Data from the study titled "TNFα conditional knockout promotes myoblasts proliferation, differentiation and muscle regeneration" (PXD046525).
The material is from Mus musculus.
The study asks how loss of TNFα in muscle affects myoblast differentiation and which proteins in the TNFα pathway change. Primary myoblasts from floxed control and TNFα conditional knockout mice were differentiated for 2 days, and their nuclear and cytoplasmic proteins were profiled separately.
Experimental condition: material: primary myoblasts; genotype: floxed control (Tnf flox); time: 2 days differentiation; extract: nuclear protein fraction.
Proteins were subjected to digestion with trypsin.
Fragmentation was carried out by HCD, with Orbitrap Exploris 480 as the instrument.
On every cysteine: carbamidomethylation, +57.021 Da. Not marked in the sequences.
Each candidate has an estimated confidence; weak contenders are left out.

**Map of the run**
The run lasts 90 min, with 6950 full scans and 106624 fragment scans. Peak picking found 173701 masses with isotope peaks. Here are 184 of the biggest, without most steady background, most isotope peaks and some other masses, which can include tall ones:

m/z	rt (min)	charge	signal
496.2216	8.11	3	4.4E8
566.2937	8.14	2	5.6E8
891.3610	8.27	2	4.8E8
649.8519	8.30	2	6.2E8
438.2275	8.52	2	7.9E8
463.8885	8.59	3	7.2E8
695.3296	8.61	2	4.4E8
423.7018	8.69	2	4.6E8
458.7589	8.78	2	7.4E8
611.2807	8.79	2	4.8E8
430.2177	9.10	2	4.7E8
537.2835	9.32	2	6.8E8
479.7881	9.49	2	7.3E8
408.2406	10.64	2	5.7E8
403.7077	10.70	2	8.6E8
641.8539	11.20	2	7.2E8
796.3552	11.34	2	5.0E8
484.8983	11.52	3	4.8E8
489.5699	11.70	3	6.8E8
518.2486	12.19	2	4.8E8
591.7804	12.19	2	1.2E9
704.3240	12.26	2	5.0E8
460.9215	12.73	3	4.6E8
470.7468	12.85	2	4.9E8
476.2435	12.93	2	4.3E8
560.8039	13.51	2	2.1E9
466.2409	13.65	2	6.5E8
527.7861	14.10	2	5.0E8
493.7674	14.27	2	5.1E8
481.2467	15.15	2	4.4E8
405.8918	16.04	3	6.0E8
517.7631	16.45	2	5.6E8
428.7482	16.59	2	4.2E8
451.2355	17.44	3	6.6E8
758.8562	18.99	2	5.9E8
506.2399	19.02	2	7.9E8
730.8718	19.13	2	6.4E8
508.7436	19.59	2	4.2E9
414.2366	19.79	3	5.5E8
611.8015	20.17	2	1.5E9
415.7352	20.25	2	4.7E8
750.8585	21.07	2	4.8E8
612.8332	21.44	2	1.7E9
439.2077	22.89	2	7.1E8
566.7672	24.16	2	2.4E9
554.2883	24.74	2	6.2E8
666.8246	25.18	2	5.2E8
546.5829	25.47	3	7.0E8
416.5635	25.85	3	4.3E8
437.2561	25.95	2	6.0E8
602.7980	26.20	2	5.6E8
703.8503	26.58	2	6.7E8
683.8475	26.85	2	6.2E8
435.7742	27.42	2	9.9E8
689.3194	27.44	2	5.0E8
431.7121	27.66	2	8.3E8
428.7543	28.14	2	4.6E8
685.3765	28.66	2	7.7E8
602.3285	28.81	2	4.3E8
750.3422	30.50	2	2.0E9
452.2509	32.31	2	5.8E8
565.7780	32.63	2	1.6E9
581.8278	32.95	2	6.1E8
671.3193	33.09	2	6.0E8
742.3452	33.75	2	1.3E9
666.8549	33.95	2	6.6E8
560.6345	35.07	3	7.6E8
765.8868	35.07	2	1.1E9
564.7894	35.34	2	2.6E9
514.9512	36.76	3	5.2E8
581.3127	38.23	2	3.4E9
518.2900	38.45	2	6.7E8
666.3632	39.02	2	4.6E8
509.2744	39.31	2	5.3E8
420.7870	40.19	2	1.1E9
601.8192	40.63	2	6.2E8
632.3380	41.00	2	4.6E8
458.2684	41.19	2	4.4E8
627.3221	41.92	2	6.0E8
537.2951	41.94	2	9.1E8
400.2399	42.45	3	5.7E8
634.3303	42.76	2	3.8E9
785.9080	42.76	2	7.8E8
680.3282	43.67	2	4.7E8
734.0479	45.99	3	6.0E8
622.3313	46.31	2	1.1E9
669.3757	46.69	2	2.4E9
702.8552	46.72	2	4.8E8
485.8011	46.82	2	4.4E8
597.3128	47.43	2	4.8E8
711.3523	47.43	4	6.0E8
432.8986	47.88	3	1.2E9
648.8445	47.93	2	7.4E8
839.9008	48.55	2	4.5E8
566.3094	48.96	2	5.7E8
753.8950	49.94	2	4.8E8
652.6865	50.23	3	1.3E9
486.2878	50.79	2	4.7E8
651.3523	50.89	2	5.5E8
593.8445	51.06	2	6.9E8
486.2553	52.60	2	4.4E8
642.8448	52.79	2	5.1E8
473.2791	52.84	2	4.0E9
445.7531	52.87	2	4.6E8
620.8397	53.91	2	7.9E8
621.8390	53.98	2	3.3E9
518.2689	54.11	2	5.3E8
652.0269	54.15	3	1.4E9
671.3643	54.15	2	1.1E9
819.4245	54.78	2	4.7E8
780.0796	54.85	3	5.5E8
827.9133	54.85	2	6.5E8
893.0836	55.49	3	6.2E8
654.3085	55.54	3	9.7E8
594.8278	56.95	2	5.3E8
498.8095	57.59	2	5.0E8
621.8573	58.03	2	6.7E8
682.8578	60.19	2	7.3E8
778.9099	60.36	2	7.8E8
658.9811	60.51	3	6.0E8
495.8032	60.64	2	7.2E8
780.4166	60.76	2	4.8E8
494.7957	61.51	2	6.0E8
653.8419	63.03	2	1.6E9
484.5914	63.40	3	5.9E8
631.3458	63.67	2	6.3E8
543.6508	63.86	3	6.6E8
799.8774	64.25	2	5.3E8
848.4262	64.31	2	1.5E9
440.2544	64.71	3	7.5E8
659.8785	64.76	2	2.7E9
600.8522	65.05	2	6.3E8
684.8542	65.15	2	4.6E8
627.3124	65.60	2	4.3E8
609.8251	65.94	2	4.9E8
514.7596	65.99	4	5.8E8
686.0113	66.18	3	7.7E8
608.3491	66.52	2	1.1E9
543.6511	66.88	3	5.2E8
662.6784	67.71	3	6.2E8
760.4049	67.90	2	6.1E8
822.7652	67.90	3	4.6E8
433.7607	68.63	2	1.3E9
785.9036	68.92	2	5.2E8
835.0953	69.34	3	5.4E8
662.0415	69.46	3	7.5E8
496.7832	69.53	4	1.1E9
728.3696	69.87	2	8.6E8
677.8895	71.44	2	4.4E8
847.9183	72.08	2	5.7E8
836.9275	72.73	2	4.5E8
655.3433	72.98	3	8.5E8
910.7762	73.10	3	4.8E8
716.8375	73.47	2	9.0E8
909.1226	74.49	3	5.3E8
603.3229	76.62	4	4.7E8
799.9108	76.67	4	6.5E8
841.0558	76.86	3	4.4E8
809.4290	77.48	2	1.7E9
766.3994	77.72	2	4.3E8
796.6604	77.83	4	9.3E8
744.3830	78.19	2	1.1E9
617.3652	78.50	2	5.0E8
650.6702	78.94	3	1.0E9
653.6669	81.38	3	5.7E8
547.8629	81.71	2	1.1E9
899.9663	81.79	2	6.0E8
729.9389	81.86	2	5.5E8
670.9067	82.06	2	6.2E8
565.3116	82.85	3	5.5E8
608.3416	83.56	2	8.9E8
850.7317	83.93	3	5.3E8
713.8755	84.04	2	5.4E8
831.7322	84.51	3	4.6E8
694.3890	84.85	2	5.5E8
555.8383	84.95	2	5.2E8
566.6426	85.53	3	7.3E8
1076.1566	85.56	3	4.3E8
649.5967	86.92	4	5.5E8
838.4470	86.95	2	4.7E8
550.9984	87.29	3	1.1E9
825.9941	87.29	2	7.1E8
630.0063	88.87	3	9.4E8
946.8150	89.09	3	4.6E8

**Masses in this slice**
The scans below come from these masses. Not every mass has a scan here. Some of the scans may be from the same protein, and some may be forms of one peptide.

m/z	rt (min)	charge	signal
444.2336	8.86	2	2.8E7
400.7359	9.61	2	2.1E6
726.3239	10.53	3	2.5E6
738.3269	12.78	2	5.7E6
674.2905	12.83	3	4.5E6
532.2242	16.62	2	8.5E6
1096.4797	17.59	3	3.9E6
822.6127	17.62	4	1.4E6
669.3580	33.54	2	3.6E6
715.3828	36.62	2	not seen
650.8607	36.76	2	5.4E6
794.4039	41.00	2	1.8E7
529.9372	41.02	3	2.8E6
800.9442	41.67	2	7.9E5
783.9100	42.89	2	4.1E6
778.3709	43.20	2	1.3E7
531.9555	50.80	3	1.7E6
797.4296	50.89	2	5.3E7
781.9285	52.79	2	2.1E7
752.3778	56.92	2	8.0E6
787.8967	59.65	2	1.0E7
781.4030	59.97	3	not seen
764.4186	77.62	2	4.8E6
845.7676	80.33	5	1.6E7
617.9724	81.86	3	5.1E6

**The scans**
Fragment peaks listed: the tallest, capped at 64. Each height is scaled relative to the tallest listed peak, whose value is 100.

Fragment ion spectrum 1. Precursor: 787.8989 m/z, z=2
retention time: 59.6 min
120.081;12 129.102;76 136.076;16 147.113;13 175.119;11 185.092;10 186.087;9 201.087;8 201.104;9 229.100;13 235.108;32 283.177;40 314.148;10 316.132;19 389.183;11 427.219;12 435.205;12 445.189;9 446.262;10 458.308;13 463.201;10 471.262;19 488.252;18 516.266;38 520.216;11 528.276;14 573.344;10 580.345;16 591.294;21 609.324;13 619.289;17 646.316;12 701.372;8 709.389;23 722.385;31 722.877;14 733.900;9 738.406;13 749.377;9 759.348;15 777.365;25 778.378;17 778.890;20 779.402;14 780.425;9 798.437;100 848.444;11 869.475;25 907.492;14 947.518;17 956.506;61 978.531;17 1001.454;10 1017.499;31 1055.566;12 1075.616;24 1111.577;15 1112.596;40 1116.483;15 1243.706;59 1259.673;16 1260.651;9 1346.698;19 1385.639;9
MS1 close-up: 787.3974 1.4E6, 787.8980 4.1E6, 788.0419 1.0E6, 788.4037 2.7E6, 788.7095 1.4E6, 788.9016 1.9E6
Best candidate: MPSFGVSAPGKPSLEA (firm)
From: AHNAK nucleoprotein 2 (Ahnak2, A0A7N9VR94)
Peak assignments: 798.44: y8; 956.51: y10; 283.18: internal PGK; 1112.60: y12; 516.27: y5; 235.11: internal SF; 722.39: y15^2; 869.48: y9; 777.37: b8; 591.29: a6; 778.89: p-18^2; 1346.70: y14; 316.13: b3; 488.25: internal PSFGV; 619.29: b6; 580.35: internal PGKPSL; 1259.67: y13; 759.35: b8-18; 229.10: b2; 1055.57: y11; 435.21: a4; 427.22: internal PSLE; 120.08: F immonium; 520.22: b5; 389.18: internal PSFG; 185.09: internal PS; 463.20: b4; 445.19: b4-18; 201.10: a2; 780.43: y8-18; 201.09: y2-18; 701.37: y7

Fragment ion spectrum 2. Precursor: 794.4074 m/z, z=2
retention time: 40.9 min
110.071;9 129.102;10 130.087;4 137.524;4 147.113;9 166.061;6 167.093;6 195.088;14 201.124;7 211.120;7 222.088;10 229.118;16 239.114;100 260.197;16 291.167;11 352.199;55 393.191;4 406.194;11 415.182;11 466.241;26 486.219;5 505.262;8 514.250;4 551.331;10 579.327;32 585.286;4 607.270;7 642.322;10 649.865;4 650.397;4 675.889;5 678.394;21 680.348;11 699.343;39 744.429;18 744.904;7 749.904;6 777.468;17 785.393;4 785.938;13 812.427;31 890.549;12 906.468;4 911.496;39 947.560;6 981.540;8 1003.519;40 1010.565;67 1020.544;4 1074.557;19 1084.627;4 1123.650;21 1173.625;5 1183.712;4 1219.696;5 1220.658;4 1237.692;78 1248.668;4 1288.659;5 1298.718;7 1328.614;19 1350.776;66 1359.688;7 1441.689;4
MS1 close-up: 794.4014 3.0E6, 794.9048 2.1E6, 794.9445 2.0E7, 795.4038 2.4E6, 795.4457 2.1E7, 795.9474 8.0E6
Best candidate: unassigned

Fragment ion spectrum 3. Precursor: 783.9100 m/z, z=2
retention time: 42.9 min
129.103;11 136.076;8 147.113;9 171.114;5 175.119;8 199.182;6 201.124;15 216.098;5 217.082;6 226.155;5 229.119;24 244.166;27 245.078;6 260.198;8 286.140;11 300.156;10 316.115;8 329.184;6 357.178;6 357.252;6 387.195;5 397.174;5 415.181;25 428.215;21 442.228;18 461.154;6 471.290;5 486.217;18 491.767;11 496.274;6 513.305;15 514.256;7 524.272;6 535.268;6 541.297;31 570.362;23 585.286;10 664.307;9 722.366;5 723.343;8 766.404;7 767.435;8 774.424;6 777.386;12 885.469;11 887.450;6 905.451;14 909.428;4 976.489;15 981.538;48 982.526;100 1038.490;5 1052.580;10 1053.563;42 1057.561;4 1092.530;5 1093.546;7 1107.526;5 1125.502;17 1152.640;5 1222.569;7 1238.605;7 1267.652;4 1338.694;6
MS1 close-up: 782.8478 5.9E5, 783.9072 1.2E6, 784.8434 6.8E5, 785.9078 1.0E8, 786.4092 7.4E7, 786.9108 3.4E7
Best candidate: VEADVAPPQVQ(deam)GDLK (tentative) or VEADVAPPQ(deam)VQGDLK (tentative)
The fragments leave the site open.
From: AHNAK nucleoprotein 2 (Ahnak2, A0A7N9VR94)
Peak assignments (first sequence): 982.53: y9; 1053.56: y10; 415.18: b4; 229.12: b2; 201.12: a2; 491.77: y9^2; 885.47: y8; 286.14: internal ADV; 129.10: y1-18; 585.29: b6; 300.16: b3; 147.11: y1; 316.12: internal EAD; 260.20: y2; 514.26: b5; 1338.69: y13; 357.18: internal QVQ(deam); 397.17: b4-18; 1152.64: y11; 1267.65: y12

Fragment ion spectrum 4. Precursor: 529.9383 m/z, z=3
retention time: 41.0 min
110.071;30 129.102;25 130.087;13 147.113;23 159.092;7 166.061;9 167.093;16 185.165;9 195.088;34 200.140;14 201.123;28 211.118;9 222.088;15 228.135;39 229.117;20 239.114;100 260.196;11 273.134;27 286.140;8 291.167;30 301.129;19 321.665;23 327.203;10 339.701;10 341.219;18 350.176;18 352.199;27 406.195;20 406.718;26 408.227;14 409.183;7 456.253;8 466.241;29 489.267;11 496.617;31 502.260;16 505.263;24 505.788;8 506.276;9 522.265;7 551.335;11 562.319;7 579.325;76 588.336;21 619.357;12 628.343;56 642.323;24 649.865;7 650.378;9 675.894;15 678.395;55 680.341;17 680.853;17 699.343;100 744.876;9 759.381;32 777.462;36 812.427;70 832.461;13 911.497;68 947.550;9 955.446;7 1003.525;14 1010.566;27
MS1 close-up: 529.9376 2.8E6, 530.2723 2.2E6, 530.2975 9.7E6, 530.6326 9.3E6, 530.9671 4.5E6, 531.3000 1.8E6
Best candidate: VEADVAPPQVQGDLK and a sodium ion in place of a proton (+21.982 Da), position not fixed by the fragments (speculative)
From: AHNAK nucleoprotein 2 (Ahnak2, A0A7N9VR94), if the peptide is right
Peak assignments: 201.12: a2; 129.10: y1-18; 147.11: y1; 229.12: b2; 680.34: y13^2; 502.26: y9^2; 1003.53: y9; 130.09: y1-17; 260.20: y2; 744.88: y14^2

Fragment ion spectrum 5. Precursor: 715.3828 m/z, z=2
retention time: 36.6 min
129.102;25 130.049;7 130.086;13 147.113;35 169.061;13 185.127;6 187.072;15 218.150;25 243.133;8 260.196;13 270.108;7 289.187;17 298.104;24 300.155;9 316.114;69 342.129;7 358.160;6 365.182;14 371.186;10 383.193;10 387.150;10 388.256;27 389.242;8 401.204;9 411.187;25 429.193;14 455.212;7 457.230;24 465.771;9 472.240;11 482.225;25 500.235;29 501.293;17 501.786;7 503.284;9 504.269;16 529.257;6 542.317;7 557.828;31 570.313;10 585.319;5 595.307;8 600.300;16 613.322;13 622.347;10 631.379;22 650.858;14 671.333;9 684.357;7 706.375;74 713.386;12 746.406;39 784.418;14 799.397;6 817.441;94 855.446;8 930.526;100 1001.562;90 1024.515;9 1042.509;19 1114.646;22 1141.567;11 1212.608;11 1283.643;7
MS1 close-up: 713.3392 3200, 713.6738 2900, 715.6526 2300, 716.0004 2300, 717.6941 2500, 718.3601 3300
Best candidate: EGELALADKDVAAK (firm)
From: AHNAK nucleoprotein 2 (Ahnak2, A0A7N9VR94)
Peak assignments: 930.53: y9; 817.44: y8; 1001.56: y10; 706.38: p-18^2; 316.11: b3; 746.41: y7; 147.11: y1; 557.83: y11^2; 500.24: b5; 388.26: y4; 218.15: y2; 482.23: b5-18; 129.10: y1-18; 411.19: b4-18; 298.10: b3-18; 631.38: y6; 1114.65: y11; 1042.51: b10; 289.19: y3; 187.07: b2; 429.19: b4; 650.86: y13^2; 613.32: b6; 169.06: b2-18; 130.09: y1-17; 472.24: a5; 1141.57: b11; 1212.61: b12; 622.35: y12^2; 503.28: y5; 300.16: internal GEL; 465.77: y9^2; 401.20: a4; 243.13: internal EL; 595.31: b6-18; 1283.64: b13; 684.36: b7; 185.13: internal LA

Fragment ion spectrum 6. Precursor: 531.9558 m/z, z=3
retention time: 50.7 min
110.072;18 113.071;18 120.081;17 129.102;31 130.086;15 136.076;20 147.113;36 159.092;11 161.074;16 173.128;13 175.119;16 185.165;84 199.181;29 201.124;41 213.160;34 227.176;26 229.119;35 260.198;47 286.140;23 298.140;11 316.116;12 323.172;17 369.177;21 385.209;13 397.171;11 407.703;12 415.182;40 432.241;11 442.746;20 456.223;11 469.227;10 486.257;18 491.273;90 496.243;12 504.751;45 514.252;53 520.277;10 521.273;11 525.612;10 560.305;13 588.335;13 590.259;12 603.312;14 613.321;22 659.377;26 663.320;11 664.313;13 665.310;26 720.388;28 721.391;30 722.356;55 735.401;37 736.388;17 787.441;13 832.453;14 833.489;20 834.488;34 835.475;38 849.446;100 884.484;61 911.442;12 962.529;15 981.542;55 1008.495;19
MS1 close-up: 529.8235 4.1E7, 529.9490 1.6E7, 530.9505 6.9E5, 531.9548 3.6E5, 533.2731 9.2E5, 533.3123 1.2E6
Best candidate: VEADVVPPQVQGDLK (firm)
From: AHNAK nucleoprotein 2 (Ahnak2, A0A7N9VR94)
Peak assignments: 491.27: y9^2; 884.48: y8; 981.54: y9; 514.25: b5; 260.20: y2; 201.12: a2; 415.18: b4; 147.11: y1; 229.12: b2; 129.10: y1-18; 659.38: y6; 286.14: internal ADV; 613.32: b6; 442.75: y8^2; 486.26: a5; 323.17: internal PPQ; 130.09: y1-17; 560.31: y5; 385.21: internal ADVV; 316.12: internal EAD; 496.24: b5-18; 397.17: b4-18; 432.24: y4

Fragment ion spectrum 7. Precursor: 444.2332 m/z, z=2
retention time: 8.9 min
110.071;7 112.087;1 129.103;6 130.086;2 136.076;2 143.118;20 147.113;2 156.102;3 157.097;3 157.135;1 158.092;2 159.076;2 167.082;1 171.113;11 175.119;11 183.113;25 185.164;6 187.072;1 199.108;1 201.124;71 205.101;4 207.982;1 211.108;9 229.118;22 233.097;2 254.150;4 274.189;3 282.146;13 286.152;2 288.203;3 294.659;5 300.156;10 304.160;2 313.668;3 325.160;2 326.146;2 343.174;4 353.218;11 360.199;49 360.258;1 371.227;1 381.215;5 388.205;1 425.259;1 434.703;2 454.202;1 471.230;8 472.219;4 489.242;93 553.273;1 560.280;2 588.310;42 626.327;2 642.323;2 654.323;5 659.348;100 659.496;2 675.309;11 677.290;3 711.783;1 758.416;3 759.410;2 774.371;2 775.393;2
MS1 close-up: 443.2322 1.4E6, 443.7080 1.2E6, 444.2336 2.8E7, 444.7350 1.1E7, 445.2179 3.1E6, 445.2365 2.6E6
Best candidate: EVAVEGQR (firm)
From: AHNAK nucleoprotein 2 (Ahnak2, A0A7N9VR94)
Peak assignments: 659.35: y6; 489.24: y4; 201.12: a2; 360.20: y3; 588.31: y5; 229.12: b2; 143.12: internal VA-28; 282.15: b3-18; 175.12: y1; 171.11: internal VA; 300.16: b3; 211.11: b2-18; 471.23: y4-18; 294.66: y5^2; 381.22: b4-18; 472.22: y4-17; 343.17: y3-17; 758.42: y7; 159.08: internal EG-28; 286.15: y2-17; 642.32: y6-17; 158.09: y1-17; 112.09: R-17 immonium; 187.07: internal EG

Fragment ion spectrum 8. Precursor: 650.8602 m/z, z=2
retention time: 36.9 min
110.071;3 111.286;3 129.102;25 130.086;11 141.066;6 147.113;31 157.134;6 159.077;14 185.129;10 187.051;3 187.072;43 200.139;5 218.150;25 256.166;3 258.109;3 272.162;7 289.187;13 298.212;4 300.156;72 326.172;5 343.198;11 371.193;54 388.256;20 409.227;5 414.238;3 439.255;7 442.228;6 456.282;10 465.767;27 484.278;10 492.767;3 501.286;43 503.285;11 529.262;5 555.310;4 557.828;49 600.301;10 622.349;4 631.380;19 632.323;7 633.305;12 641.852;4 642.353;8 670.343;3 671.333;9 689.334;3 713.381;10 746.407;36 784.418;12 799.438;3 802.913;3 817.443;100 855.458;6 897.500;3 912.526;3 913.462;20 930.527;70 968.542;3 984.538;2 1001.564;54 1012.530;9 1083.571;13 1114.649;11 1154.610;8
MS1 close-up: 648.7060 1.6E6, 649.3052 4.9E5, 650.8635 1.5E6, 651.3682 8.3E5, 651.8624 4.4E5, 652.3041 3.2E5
Against scan 5, the neutral mass is about 129.05 Da lighter. Shared peaks include scan 5's y7, y8, y9, y9^2, y10, y11, y11^2 and y12^2. Moved by the same mass: scan 5's b3 to 187.07 (b2 here), b4 to 300.16 (b3 here), b5 to 371.19 (b4 here), b6 to 484.28 (b5 here), b7 to 555.31 (b6 here).
Best candidate: GELALADKDVAAK (firm)
From: AHNAK nucleoprotein 2 (Ahnak2, A0A7N9VR94)
Peak assignments: 817.44: y8; 300.16: b3; 930.53: y9; 371.19: b4; 1001.56: y10; 557.83: y11^2; 501.29: y10^2; 187.07: b2; 746.41: y7; 147.11: y1; 465.77: y9^2; 129.10: y1-18; 218.15: y2; 913.46: b9; 388.26: y4; 631.38: y6; 159.08: a2; 1083.57: b11; 289.19: y3; 130.09: y1-17; 503.29: y5; 1114.65: y11; 343.20: a4; 484.28: b5; 185.13: internal LA; 456.28: a5; 1012.53: b10; 642.35: p-17^2; 1154.61: b12; 272.16: a3; 157.13: internal LA-28; 409.23: y8^2; 200.14: y2-18; 555.31: b6; 622.35: y12^2; 641.85: p-18^2; 298.21: internal LAL; 799.44: y8-18; 414.24: internal KDVA; 256.17: internal ALA; 670.34: b7; 984.54: y10-17

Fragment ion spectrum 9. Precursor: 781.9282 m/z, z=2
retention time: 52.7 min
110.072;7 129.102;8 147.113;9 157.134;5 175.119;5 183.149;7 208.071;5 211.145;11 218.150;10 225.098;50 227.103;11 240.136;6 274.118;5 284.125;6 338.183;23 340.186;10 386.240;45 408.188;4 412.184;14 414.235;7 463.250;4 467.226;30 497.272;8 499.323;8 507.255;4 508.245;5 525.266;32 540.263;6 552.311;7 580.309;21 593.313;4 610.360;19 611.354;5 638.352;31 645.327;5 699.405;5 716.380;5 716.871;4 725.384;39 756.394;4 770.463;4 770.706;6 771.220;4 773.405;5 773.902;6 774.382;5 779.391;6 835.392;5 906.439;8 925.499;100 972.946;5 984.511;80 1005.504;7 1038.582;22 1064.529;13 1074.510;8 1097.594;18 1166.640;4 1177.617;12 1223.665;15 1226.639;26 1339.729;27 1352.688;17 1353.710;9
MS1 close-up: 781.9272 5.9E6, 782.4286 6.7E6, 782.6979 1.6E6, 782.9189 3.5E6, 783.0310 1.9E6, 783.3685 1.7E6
Best candidate: LPEGQLPEAELPAAK (firm)
From: AHNAK nucleoprotein 2 (Ahnak2, A0A7N9VR94)
Peak assignments: 925.50: y9; 386.24: y4; 725.38: y14^2; 525.27: b5; 638.35: b6; 1038.58: y10; 610.36: y6-18; 1223.67: y12; 412.18: internal PEGQ; 1064.53: b10; 1177.62: b11; 227.10: internal PE; 211.15: b2; 218.15: y2; 340.19: b3; 147.11: y1; 497.27: a5; 129.10: y1-18; 499.32: y5; 183.15: a2; 773.90: p-17^2 iso1; 284.13: internal PEG; 240.14: internal PAA; 540.26: internal PEAEL; 699.41: y7; 716.38: y14-18^2; 773.41: p-17^2; 508.25: b5-17; 1166.64: y11; 507.26: b5-18; 716.87: y14-17^2; 463.25: y9^2

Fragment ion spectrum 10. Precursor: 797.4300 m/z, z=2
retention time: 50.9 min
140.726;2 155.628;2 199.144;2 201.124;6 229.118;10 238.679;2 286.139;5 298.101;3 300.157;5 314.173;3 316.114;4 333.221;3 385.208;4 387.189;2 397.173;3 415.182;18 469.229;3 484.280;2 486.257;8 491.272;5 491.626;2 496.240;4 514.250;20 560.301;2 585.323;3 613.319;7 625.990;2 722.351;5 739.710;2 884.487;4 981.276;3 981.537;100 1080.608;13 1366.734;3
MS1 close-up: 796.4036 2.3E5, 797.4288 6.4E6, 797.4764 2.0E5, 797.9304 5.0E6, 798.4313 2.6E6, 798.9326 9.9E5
The same neutral mass as scan 6, at another charge and at about the same time. The peaks in common include that scan's b2, b4, b5, b6, y5, y8, y9 and y9^2.
Best candidate: VEADVVPPQVQGDLK (firm)
From: AHNAK nucleoprotein 2 (Ahnak2, A0A7N9VR94)
Peak assignments: 981.54: y9; 514.25: b5; 415.18: b4; 1080.61: y10; 229.12: b2; 486.26: a5; 613.32: b6; 201.12: a2; 286.14: internal ADV; 300.16: b3; 491.27: y9^2; 385.21: internal ADVV; 884.49: y8; 316.11: internal EAD; 496.24: b5-18; 585.32: a6; 298.10: internal EAD-18; 397.17: b4-18; 314.17: internal DVV; 199.14: internal VV; 560.30: y5; 387.19: a4

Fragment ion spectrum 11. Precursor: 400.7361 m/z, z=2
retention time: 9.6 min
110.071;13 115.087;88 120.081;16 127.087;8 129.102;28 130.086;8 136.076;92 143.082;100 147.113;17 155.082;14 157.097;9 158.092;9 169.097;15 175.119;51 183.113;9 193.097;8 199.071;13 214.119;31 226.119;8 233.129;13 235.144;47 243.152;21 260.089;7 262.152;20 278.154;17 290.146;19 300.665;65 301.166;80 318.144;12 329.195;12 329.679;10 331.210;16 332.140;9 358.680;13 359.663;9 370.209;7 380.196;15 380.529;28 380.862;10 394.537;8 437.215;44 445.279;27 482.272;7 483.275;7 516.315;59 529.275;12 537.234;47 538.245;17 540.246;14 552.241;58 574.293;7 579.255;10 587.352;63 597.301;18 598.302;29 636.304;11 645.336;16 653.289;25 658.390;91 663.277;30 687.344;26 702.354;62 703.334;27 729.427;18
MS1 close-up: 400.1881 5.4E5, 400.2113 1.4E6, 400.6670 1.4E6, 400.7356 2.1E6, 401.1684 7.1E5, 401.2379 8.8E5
Best candidate: AAAAAGAGLK (firm)
From: AHNAK nucleoprotein 2 (Ahnak2, A0A7N9VR94)
Peak assignments: 143.08: b2; 658.39: y8; 115.09: a2; 587.35: y7; 516.32: y6; 214.12: b3; 129.10: y1-18; 445.28: y5; 729.43: y9; 147.11: y1; 130.09: y1-17

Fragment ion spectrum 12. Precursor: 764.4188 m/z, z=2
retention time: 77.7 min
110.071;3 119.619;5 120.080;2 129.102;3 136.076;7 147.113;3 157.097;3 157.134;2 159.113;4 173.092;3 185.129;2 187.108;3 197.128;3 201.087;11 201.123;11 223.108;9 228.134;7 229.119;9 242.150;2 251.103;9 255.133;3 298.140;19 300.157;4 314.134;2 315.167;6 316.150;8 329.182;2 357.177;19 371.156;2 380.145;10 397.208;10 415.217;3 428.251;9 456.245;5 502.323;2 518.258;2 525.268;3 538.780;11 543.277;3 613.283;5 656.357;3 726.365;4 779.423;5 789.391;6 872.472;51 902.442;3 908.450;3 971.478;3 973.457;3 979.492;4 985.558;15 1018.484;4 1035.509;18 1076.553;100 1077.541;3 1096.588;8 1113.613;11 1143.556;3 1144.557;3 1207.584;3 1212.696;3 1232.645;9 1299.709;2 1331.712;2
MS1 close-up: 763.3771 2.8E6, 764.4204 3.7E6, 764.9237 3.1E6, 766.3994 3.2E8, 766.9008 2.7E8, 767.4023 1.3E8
Best candidate: DLSVQLPSADLELK (firm)
From: AHNAK nucleoprotein 2 (Ahnak2, A0A7N9VR94)
Peak assignments: 872.47: y8; 298.14: b3-18; 985.56: y9; 1113.61: y10; 201.12: a2; 397.21: b4-18; 229.12: b2; 428.25: internal LSVQ; 316.15: b3; 1096.59: y10-17; 315.17: internal SVQ; 613.28: internal PSADLE; 300.16: internal ADL; 543.28: b5; 129.10: y1-18; 656.36: b6; 525.27: b5-18; 415.22: b4; 1212.70: y11; 147.11: y1; 371.16: internal PSAD; 502.32: y4; 1299.71: y12

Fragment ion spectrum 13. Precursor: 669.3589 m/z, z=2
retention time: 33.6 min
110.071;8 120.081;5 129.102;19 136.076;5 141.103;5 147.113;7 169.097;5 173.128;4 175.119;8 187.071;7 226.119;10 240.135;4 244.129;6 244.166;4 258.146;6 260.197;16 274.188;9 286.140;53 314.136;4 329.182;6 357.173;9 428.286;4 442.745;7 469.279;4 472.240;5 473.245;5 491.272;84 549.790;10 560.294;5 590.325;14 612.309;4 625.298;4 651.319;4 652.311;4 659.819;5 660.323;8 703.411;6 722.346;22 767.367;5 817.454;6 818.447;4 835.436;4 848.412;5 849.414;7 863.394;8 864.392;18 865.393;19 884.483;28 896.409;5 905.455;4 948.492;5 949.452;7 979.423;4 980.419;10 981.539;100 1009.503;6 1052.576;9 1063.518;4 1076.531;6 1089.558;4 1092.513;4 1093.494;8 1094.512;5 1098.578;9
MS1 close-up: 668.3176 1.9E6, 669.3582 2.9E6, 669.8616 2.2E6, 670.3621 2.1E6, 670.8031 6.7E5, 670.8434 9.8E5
Best candidate: ADVAPPQVQGDLK (firm)
From: AHNAK nucleoprotein 2 (Ahnak2, A0A7N9VR94)
Peak assignments: 981.54: y9; 491.27: y9^2; 286.14: b3; 884.48: y8; 129.10: y1-18; 260.20: y2; 226.12: internal PQ; 1052.58: y10; 357.17: b4; 187.07: b2; 442.75: y8^2; 147.11: y1; 258.15: a3; 329.18: a4; 141.10: internal AP-28; 169.10: internal AP; 625.30: internal PQVQGD

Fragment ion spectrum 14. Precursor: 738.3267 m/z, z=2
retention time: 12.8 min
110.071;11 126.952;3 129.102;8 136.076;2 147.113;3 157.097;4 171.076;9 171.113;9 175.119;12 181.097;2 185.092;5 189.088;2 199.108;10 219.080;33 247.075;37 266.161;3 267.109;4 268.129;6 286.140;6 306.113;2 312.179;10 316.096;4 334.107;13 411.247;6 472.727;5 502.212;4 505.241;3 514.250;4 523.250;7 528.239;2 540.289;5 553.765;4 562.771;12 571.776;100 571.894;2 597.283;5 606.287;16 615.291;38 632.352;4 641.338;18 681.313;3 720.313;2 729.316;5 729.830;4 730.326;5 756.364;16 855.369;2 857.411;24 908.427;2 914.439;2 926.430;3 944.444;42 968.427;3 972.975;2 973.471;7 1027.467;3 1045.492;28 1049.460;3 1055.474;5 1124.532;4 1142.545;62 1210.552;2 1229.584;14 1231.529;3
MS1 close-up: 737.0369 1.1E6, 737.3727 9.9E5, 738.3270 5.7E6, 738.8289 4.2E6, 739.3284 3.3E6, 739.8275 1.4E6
Best candidate: DMSPTSTDTEVHR (firm)
From: AHNAK nucleoprotein 2 (Ahnak2, A0A7N9VR94)
Peak assignments: 571.78: y10^2; 1142.55: y10; 944.44: y8; 615.29: y11^2; 247.08: b2; 219.08: a2; 1045.49: y9; 857.41: y7; 641.34: y5; 606.29: y11-18^2; 756.36: y6; 1229.58: y11; 334.11: b3; 175.12: y1; 562.77: y10-18^2; 110.07: H immonium; 199.11: internal PT; 312.18: y2; 171.08: internal TS-18; 171.11: internal PT-28; 523.25: y9^2; 411.25: y3; 268.13: internal SPT-18; 286.14: internal SPT; 472.73: y8^2; 185.09: internal SP; 729.32: p-18^2; 540.29: y4; 502.21: internal PTSTD; 157.10: internal SP-28; 1124.53: y10-18; 316.10: b3-18; 514.25: y9-18^2; 926.43: y8-18; 181.10: internal PT-18; 306.11: a3; 189.09: internal TS

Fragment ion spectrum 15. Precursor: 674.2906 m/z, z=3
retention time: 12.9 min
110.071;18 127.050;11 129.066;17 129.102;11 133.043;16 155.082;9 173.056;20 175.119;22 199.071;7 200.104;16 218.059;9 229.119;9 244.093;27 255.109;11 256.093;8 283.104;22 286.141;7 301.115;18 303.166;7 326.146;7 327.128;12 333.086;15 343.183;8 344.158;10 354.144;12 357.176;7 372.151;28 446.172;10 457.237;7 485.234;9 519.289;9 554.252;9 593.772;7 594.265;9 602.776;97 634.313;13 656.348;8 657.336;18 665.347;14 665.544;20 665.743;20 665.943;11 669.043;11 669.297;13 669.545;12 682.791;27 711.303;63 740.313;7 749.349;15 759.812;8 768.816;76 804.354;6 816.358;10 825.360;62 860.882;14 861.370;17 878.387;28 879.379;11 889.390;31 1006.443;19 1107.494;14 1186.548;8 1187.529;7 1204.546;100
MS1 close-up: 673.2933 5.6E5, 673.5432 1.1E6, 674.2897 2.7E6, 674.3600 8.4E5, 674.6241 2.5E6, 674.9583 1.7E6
Best candidate: GDAGALDGCPTQEDDTKDR (firm)
From: AHNAK nucleoprotein 2 (Ahnak2, A0A7N9VR94)
Peak assignments: 1204.55: y10; 602.78: y10^2; 768.82: y13^2; 711.30: y12^2; 825.36: y14^2; 889.39: y16^2; 372.15: b5; 878.39: y7; 682.79: y11^2; 244.09: b3; 283.10: b4-18; 175.12: y1; 173.06: b2; 1006.44: y8; 301.12: b4; 129.07: internal AG; 133.04: C(cam) immonium; 200.10: internal AGA; 333.09: internal DGC; 749.35: y6; 860.88: y15^2; 1107.49: y9; 634.31: y5; 354.14: b5-18; 816.36: y14-18^2; 344.16: a5; 446.17: internal LDGC; 218.06: internal GC; 519.29: y4; 229.12: internal LD; 594.27: y10-17^2; 485.23: b6; 554.25: y9^2; 759.81: y13-18^2; 593.77: y10-18^2; 286.14: internal LDG; 1187.53: y10-17; 357.18: internal GALD

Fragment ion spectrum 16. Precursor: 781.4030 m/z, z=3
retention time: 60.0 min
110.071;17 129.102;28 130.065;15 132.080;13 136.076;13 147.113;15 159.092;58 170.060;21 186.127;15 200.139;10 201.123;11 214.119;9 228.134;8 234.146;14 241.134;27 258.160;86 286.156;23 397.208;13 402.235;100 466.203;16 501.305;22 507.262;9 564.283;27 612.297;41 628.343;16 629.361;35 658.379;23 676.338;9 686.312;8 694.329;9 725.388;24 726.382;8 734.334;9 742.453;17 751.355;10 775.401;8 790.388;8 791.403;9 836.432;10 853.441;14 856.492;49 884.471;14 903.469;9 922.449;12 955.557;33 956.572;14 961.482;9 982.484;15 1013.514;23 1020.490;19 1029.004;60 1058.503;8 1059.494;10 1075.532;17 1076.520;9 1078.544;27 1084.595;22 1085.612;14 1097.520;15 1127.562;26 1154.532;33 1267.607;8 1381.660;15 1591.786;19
Best candidate: LSLKDTPEENMEVNIQVPSAK (firm)
From: AHNAK nucleoprotein 2 (Ahnak2, A0A7N9VR94)
Peak assignments: 402.24: y4; 856.49: y8; 629.36: y6; 955.56: y9; 129.10: y1-18; 564.28: b10^2; 1127.56: b10; 1013.51: b9; 658.38: b6; 501.31: y5; 1084.60: y10; 742.45: y7; 147.11: y1; 884.47: b8; 201.12: b2; 200.14: y2-18; 694.33: b12^2; 507.26: b9^2; 775.40: p-18^3

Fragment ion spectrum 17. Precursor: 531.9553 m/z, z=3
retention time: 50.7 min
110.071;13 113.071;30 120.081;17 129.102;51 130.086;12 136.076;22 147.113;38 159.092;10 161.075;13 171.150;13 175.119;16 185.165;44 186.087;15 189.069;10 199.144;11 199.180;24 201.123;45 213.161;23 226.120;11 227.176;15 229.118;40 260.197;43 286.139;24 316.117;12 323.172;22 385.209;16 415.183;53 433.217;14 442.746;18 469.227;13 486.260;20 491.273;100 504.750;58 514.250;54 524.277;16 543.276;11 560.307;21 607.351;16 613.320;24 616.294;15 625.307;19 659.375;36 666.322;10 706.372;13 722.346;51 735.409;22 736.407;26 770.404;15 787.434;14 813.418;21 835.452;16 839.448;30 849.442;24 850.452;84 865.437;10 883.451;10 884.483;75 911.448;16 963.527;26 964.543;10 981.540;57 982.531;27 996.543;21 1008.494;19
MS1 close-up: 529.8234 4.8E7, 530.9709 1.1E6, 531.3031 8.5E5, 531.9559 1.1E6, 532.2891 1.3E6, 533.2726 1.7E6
The same neutral mass as scan 10, in a different charge state and at about the same time. Shared peaks include scan 10's b2, b4, b5, b6, y5, y8, y9 and y9^2.
Best candidate: VEADVVPPQVQGDLK (firm)
From: AHNAK nucleoprotein 2 (Ahnak2, A0A7N9VR94)
Peak assignments: 491.27: y9^2; 884.48: y8; 981.54: y9; 514.25: b5; 415.18: b4; 129.10: y1-18; 201.12: a2; 260.20: y2; 229.12: b2; 147.11: y1; 659.38: y6; 963.53: y9-18; 286.14: internal ADV; 613.32: b6; 323.17: internal PPQ; 560.31: y5; 486.26: a5; 442.75: y8^2; 385.21: y7-18^2; 186.09: internal QG; 770.40: y7-17; 787.43: y7; 171.15: internal VV-28; 130.09: y1-17; 316.12: internal EAD; 199.14: internal VV; 543.28: y5-17; 226.12: internal PQ

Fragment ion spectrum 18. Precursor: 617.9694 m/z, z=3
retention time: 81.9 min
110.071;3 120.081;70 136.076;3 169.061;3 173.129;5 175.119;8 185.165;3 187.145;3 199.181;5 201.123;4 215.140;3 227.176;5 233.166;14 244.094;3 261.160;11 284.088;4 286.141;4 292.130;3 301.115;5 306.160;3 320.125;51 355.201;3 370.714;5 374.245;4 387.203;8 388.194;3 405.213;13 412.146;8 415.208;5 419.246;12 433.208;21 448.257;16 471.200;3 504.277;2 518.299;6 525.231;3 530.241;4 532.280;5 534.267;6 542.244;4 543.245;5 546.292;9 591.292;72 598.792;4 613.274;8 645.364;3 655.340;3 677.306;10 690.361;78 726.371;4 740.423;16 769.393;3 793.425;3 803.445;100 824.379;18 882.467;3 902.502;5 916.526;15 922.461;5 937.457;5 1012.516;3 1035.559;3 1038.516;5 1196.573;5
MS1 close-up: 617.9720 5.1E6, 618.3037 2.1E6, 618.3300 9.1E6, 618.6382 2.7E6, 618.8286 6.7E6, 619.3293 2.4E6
Best candidate: EGDQLLSATIFFDHMK (firm)
From: AHNAK nucleoprotein 2 (Ahnak2, A0A7N9VR94)
Peak assignments: 120.08: F immonium; 824.38: y6; 677.31: y5; 412.15: b4-18; 301.12: internal GDQ; 937.46: y7; 1196.57: y10; 543.25: b5; 415.21: y3; 1038.52: y8; 284.09: b3-18; 598.79: y10^2; 530.24: y4; 525.23: b5-18; 655.34: y11^2; 169.06: b2-18; 110.07: H immonium
Probably mixed in: GDFILVGDLMR (2+), giving 175.12: y1; 306.16: y2; 320.13: b3; 419.25: y3; 433.21: b4; 546.29: b5; 591.29: y5; 645.36: b6; 690.36: y6; 803.45: y7; 916.53: y8

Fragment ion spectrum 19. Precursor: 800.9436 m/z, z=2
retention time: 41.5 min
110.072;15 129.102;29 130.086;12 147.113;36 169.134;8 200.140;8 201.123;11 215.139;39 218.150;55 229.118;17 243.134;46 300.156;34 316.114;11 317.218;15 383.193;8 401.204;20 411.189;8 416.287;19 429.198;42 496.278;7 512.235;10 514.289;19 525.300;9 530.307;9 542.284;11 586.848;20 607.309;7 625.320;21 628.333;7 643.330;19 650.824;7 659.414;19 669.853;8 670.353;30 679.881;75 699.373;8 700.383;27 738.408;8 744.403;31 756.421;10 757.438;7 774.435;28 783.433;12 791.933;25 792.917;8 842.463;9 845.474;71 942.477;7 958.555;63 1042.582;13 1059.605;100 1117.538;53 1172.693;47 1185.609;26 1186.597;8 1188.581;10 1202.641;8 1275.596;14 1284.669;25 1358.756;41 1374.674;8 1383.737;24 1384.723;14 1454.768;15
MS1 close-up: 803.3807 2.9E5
Best candidate: LEGELTLADKDVVAK (firm)
From: AHNAK nucleoprotein 2 (Ahnak2, A0A7N9VR94)
Peak assignments: 1059.61: y10; 679.88: y13^2; 845.47: y8; 958.56: y9; 218.15: y2; 1172.69: y11; 243.13: b2; 429.20: b4; 1358.76: y13; 215.14: a2; 147.11: y1; 300.16: b3; 744.40: y14^2; 129.10: y1-18; 774.44: y7; 1185.61: b11; 1284.67: b12; 791.93: p-18^2; 1383.74: b13; 625.32: b6-18; 586.85: y11^2; 401.20: a4; 659.41: y6; 416.29: y4; 514.29: y5-17; 643.33: b6; 317.22: y3; 1454.77: b14; 1042.58: y10-17; 130.09: y1-17; 316.11: internal EGE; 542.28: b5; 201.12: y2-17; 756.42: b7; 530.31: y10^2; 411.19: b4-18; 738.41: b7-18; 200.14: y2-18; 942.48: b9

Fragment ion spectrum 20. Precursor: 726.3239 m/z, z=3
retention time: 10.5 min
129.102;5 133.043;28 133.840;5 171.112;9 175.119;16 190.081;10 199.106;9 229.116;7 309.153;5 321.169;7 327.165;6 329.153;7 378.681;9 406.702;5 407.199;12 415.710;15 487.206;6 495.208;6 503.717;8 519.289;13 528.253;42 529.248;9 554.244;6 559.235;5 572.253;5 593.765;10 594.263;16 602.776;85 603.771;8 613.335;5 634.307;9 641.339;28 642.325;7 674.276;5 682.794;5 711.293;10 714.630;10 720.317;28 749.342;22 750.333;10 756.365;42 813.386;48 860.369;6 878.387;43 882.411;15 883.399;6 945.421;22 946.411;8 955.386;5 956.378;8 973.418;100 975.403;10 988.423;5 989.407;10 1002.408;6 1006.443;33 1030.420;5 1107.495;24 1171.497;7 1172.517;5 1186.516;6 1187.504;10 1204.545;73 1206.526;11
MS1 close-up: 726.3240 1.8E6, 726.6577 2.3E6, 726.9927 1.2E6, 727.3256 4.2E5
Compared with scan 15, this peptide measures about 156.10 Da heavier. Shared peaks include that scan's y7, y8, y9, y9^2, y10, y10^2, y11^2 and y12^2. Shifted by that mass: scan 15's b2 to 329.15 (b3 here), b5 to 528.25 (b6 here), b6 to 641.34 (b7 here).
Best candidate: RGDAGALDGCPTQEDDTKDR (firm)
From: AHNAK nucleoprotein 2 (Ahnak2, A0A7N9VR94)
Peak assignments: 973.42: b10; 602.78: y10^2; 1204.55: y10; 813.39: b9; 878.39: y7; 756.37: b8; 528.25: b6; 1006.44: y8; 641.34: b7; 133.04: C(cam) immonium; 720.32: p-18^3; 1107.50: y9; 749.34: y6; 945.42: a10; 594.26: y10-17^2; 175.12: y1; 519.29: y4; 407.20: b9^2; 989.41: y8-17; 711.29: y12^2; 1187.50: y10-17; 593.77: y10-18^2; 634.31: y5; 199.11: internal PT; 378.68: b8^2; 171.11: internal PT-28; 503.72: y8^2; 956.38: b10-17; 321.17: b7^2; 1171.50: b12; 329.15: b3; 229.12: internal LD; 554.24: y9^2; 495.21: y8-17^2; 1186.52: y10-18; 1002.41: y19-17^2; 487.21: b10^2; 327.17: internal PTQ; 860.37: y7-18; 674.28: y11-17^2; 682.79: y11^2; 309.15: y5-17^2; 988.42: y8-18

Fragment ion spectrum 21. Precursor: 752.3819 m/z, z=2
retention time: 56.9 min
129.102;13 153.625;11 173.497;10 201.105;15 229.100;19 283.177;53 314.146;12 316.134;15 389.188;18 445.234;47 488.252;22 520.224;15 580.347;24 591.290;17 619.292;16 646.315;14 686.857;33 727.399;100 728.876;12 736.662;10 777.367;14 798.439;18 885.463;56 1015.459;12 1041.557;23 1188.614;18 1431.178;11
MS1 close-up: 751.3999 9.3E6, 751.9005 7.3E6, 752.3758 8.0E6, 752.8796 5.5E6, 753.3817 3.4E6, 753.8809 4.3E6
Against scan 1, the neutral mass is about 71.03 Da lighter. Recurring here: scan 1's b2, b3, b5, b6 and b8. Shifted by that mass: scan 1's y5 to 445.23 (y4 here), y8 to 727.40 (y7 here), y9 to 798.44 (y8 here), y10 to 885.46 (y9 here), y12 to 1041.56 (y11 here).
Best candidate: MPSFGVSAPGKPSLE (firm)
From: AHNAK nucleoprotein 2 (Ahnak2, A0A7N9VR94)
Peak assignments: 727.40: y7; 885.46: y9; 283.18: internal PGK; 445.23: y4; 686.86: y14^2; 580.35: internal PGKPSL; 1041.56: y11; 488.25: internal PSFGV; 229.10: b2; 798.44: y8; 1188.61: y12; 619.29: b6; 201.11: a2; 316.13: b3; 520.22: b5; 777.37: b8

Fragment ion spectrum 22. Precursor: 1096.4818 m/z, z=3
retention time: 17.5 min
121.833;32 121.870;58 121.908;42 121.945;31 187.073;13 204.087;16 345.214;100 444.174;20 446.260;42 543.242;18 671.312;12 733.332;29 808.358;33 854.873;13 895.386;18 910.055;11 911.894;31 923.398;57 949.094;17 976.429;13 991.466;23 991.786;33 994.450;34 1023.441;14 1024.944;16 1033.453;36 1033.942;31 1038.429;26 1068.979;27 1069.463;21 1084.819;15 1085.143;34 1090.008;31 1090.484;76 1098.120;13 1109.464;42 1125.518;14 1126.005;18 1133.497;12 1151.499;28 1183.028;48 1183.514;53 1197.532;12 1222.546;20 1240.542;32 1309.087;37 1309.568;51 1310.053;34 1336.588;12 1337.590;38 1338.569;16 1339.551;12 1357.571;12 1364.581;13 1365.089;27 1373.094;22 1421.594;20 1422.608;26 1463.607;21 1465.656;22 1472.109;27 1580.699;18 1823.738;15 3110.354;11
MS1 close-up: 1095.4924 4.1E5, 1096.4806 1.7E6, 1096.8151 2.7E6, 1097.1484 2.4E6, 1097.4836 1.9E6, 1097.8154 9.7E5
Best candidate: GEEGAVQHSQQGQENQDKDIADGCMETPTK (firm)
From: AHNAK nucleoprotein 2 (Ahnak2, A0A7N9VR94)
Peak assignments: 345.21: y3; 1090.48: p-18^3; 923.40: y8; 1183.03: b22^2; 1109.46: y10; 446.26: y4; 1337.59: y12; 1309.09: y23^2; 1033.45: b19^2; 808.36: b8; 1240.54: y22^2; 911.89: b17^2; 733.33: b14^2; 1151.50: b11; 1365.09: y24-17^2 iso1; 1068.98: y19^2; 1472.11: b27^2; 1422.61: y25^2; 1038.43: y9; 1465.66: b14; 1373.09: y24^2; 1463.61: b27-17^2; 1222.55: y11; 1421.59: b26^2; 444.17: b5; 1580.70: y14; 543.24: b6; 895.39: b9; 1024.94: b19-17^2; 1023.44: b10; 1125.52: b21^2; 1364.58: y24-17^2; 976.43: y17^2; 187.07: b2; 854.87: y15^2; 671.31: b7; 1336.59: b13; 1133.50: b11-18

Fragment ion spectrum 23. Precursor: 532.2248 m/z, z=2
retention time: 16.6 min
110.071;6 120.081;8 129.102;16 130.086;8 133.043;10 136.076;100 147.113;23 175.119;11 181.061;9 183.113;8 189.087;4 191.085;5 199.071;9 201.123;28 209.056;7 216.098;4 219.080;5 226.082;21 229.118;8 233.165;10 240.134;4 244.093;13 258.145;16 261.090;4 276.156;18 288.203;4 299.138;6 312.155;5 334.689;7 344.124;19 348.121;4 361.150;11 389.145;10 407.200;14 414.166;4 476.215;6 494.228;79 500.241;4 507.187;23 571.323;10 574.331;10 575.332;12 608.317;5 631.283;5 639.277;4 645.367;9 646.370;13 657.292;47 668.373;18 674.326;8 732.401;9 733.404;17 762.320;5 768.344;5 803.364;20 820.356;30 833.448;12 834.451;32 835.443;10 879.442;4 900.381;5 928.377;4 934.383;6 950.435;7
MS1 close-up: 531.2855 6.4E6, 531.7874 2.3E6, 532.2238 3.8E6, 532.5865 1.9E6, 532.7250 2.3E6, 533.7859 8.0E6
Best candidate: ENYYSMEK (firm)
From: AHNAK nucleoprotein 2 (Ahnak2, A0A7N9VR94)
Peak assignments: 136.08: Y immonium; 494.23: y4; 657.29: y5; 820.36: y6; 147.11: y1; 226.08: b2-18; 276.16: y2; 129.10: y1-18; 258.15: y2-18; 407.20: y3; 244.09: b2; 389.15: b3-18; 130.09: y1-17; 476.22: y4-18; 219.08: internal SM; 191.09: internal SM-28; 639.28: y5-18; 414.17: internal YYS; 348.12: internal SME; 261.09: internal ME; 216.10: a2
Probably mixed in: EVTSATNALR (2+), giving 175.12: y1; 229.12: b2; 288.20: y2; 574.33: y5; 645.37: y6; 732.40: y7; 833.45: y8

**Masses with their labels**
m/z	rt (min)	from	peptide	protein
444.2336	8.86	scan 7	EVAVEGQR	Ahnak2
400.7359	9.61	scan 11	AAAAAGAGLK	Ahnak2
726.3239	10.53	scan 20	RGDAGALDGCPTQEDDTKDR	Ahnak2
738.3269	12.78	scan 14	DMSPTSTDTEVHR	Ahnak2
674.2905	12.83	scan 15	GDAGALDGCPTQEDDTKDR	Ahnak2
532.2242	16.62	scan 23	ENYYSMEK	Ahnak2
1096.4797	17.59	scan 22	GEEGAVQHSQQGQENQDKDIADGCMETPTK	Ahnak2
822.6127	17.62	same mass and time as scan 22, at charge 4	GEEGAVQHSQQGQENQDKDIADGCMETPTK	Ahnak2
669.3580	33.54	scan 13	ADVAPPQVQGDLK	Ahnak2
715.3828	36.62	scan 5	EGELALADKDVAAK	Ahnak2
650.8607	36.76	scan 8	GELALADKDVAAK	Ahnak2
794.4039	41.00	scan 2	unlabelled	-
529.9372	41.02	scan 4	VEADVAPPQVQGDLK plus a sodium ion in place of a proton (+21.982 Da), site not determined (only a guess)	Ahnak2, if the peptide is right
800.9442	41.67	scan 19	LEGELTLADKDVVAK	Ahnak2
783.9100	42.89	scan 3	VEADVAPPQVQ(deam)GDLK (site uncertain)	Ahnak2
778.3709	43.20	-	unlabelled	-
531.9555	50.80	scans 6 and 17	VEADVVPPQVQGDLK	Ahnak2
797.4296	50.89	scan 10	VEADVVPPQVQGDLK	Ahnak2
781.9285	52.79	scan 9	LPEGQLPEAELPAAK	Ahnak2
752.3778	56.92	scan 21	MPSFGVSAPGKPSLE	Ahnak2
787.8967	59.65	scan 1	MPSFGVSAPGKPSLEA	Ahnak2
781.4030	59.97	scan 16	LSLKDTPEENMEVNIQVPSAK	Ahnak2
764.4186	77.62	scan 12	DLSVQLPSADLELK	Ahnak2
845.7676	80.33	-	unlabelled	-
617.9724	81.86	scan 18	EGDQLLSATIFFDHMK	Ahnak2

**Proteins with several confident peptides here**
- Scans 1, 3, 5, 6, 7, 8, 9, 10, 11, 12, 13, 14, 15, 16, 17, 18, 19, 20, 21, 22 and 23: 19 peptides of AHNAK nucleoprotein 2 (Ahnak2, A0A7N9VR94). These scans cover residues 151-166, 195-224, 284-296, 341-368, 389-396, 455-490, 501-516, 525-539, 542-555, 578-587, 650-663, 871-885 and 1600-1614 of its 3501 residues. Scan 4 may belong here too.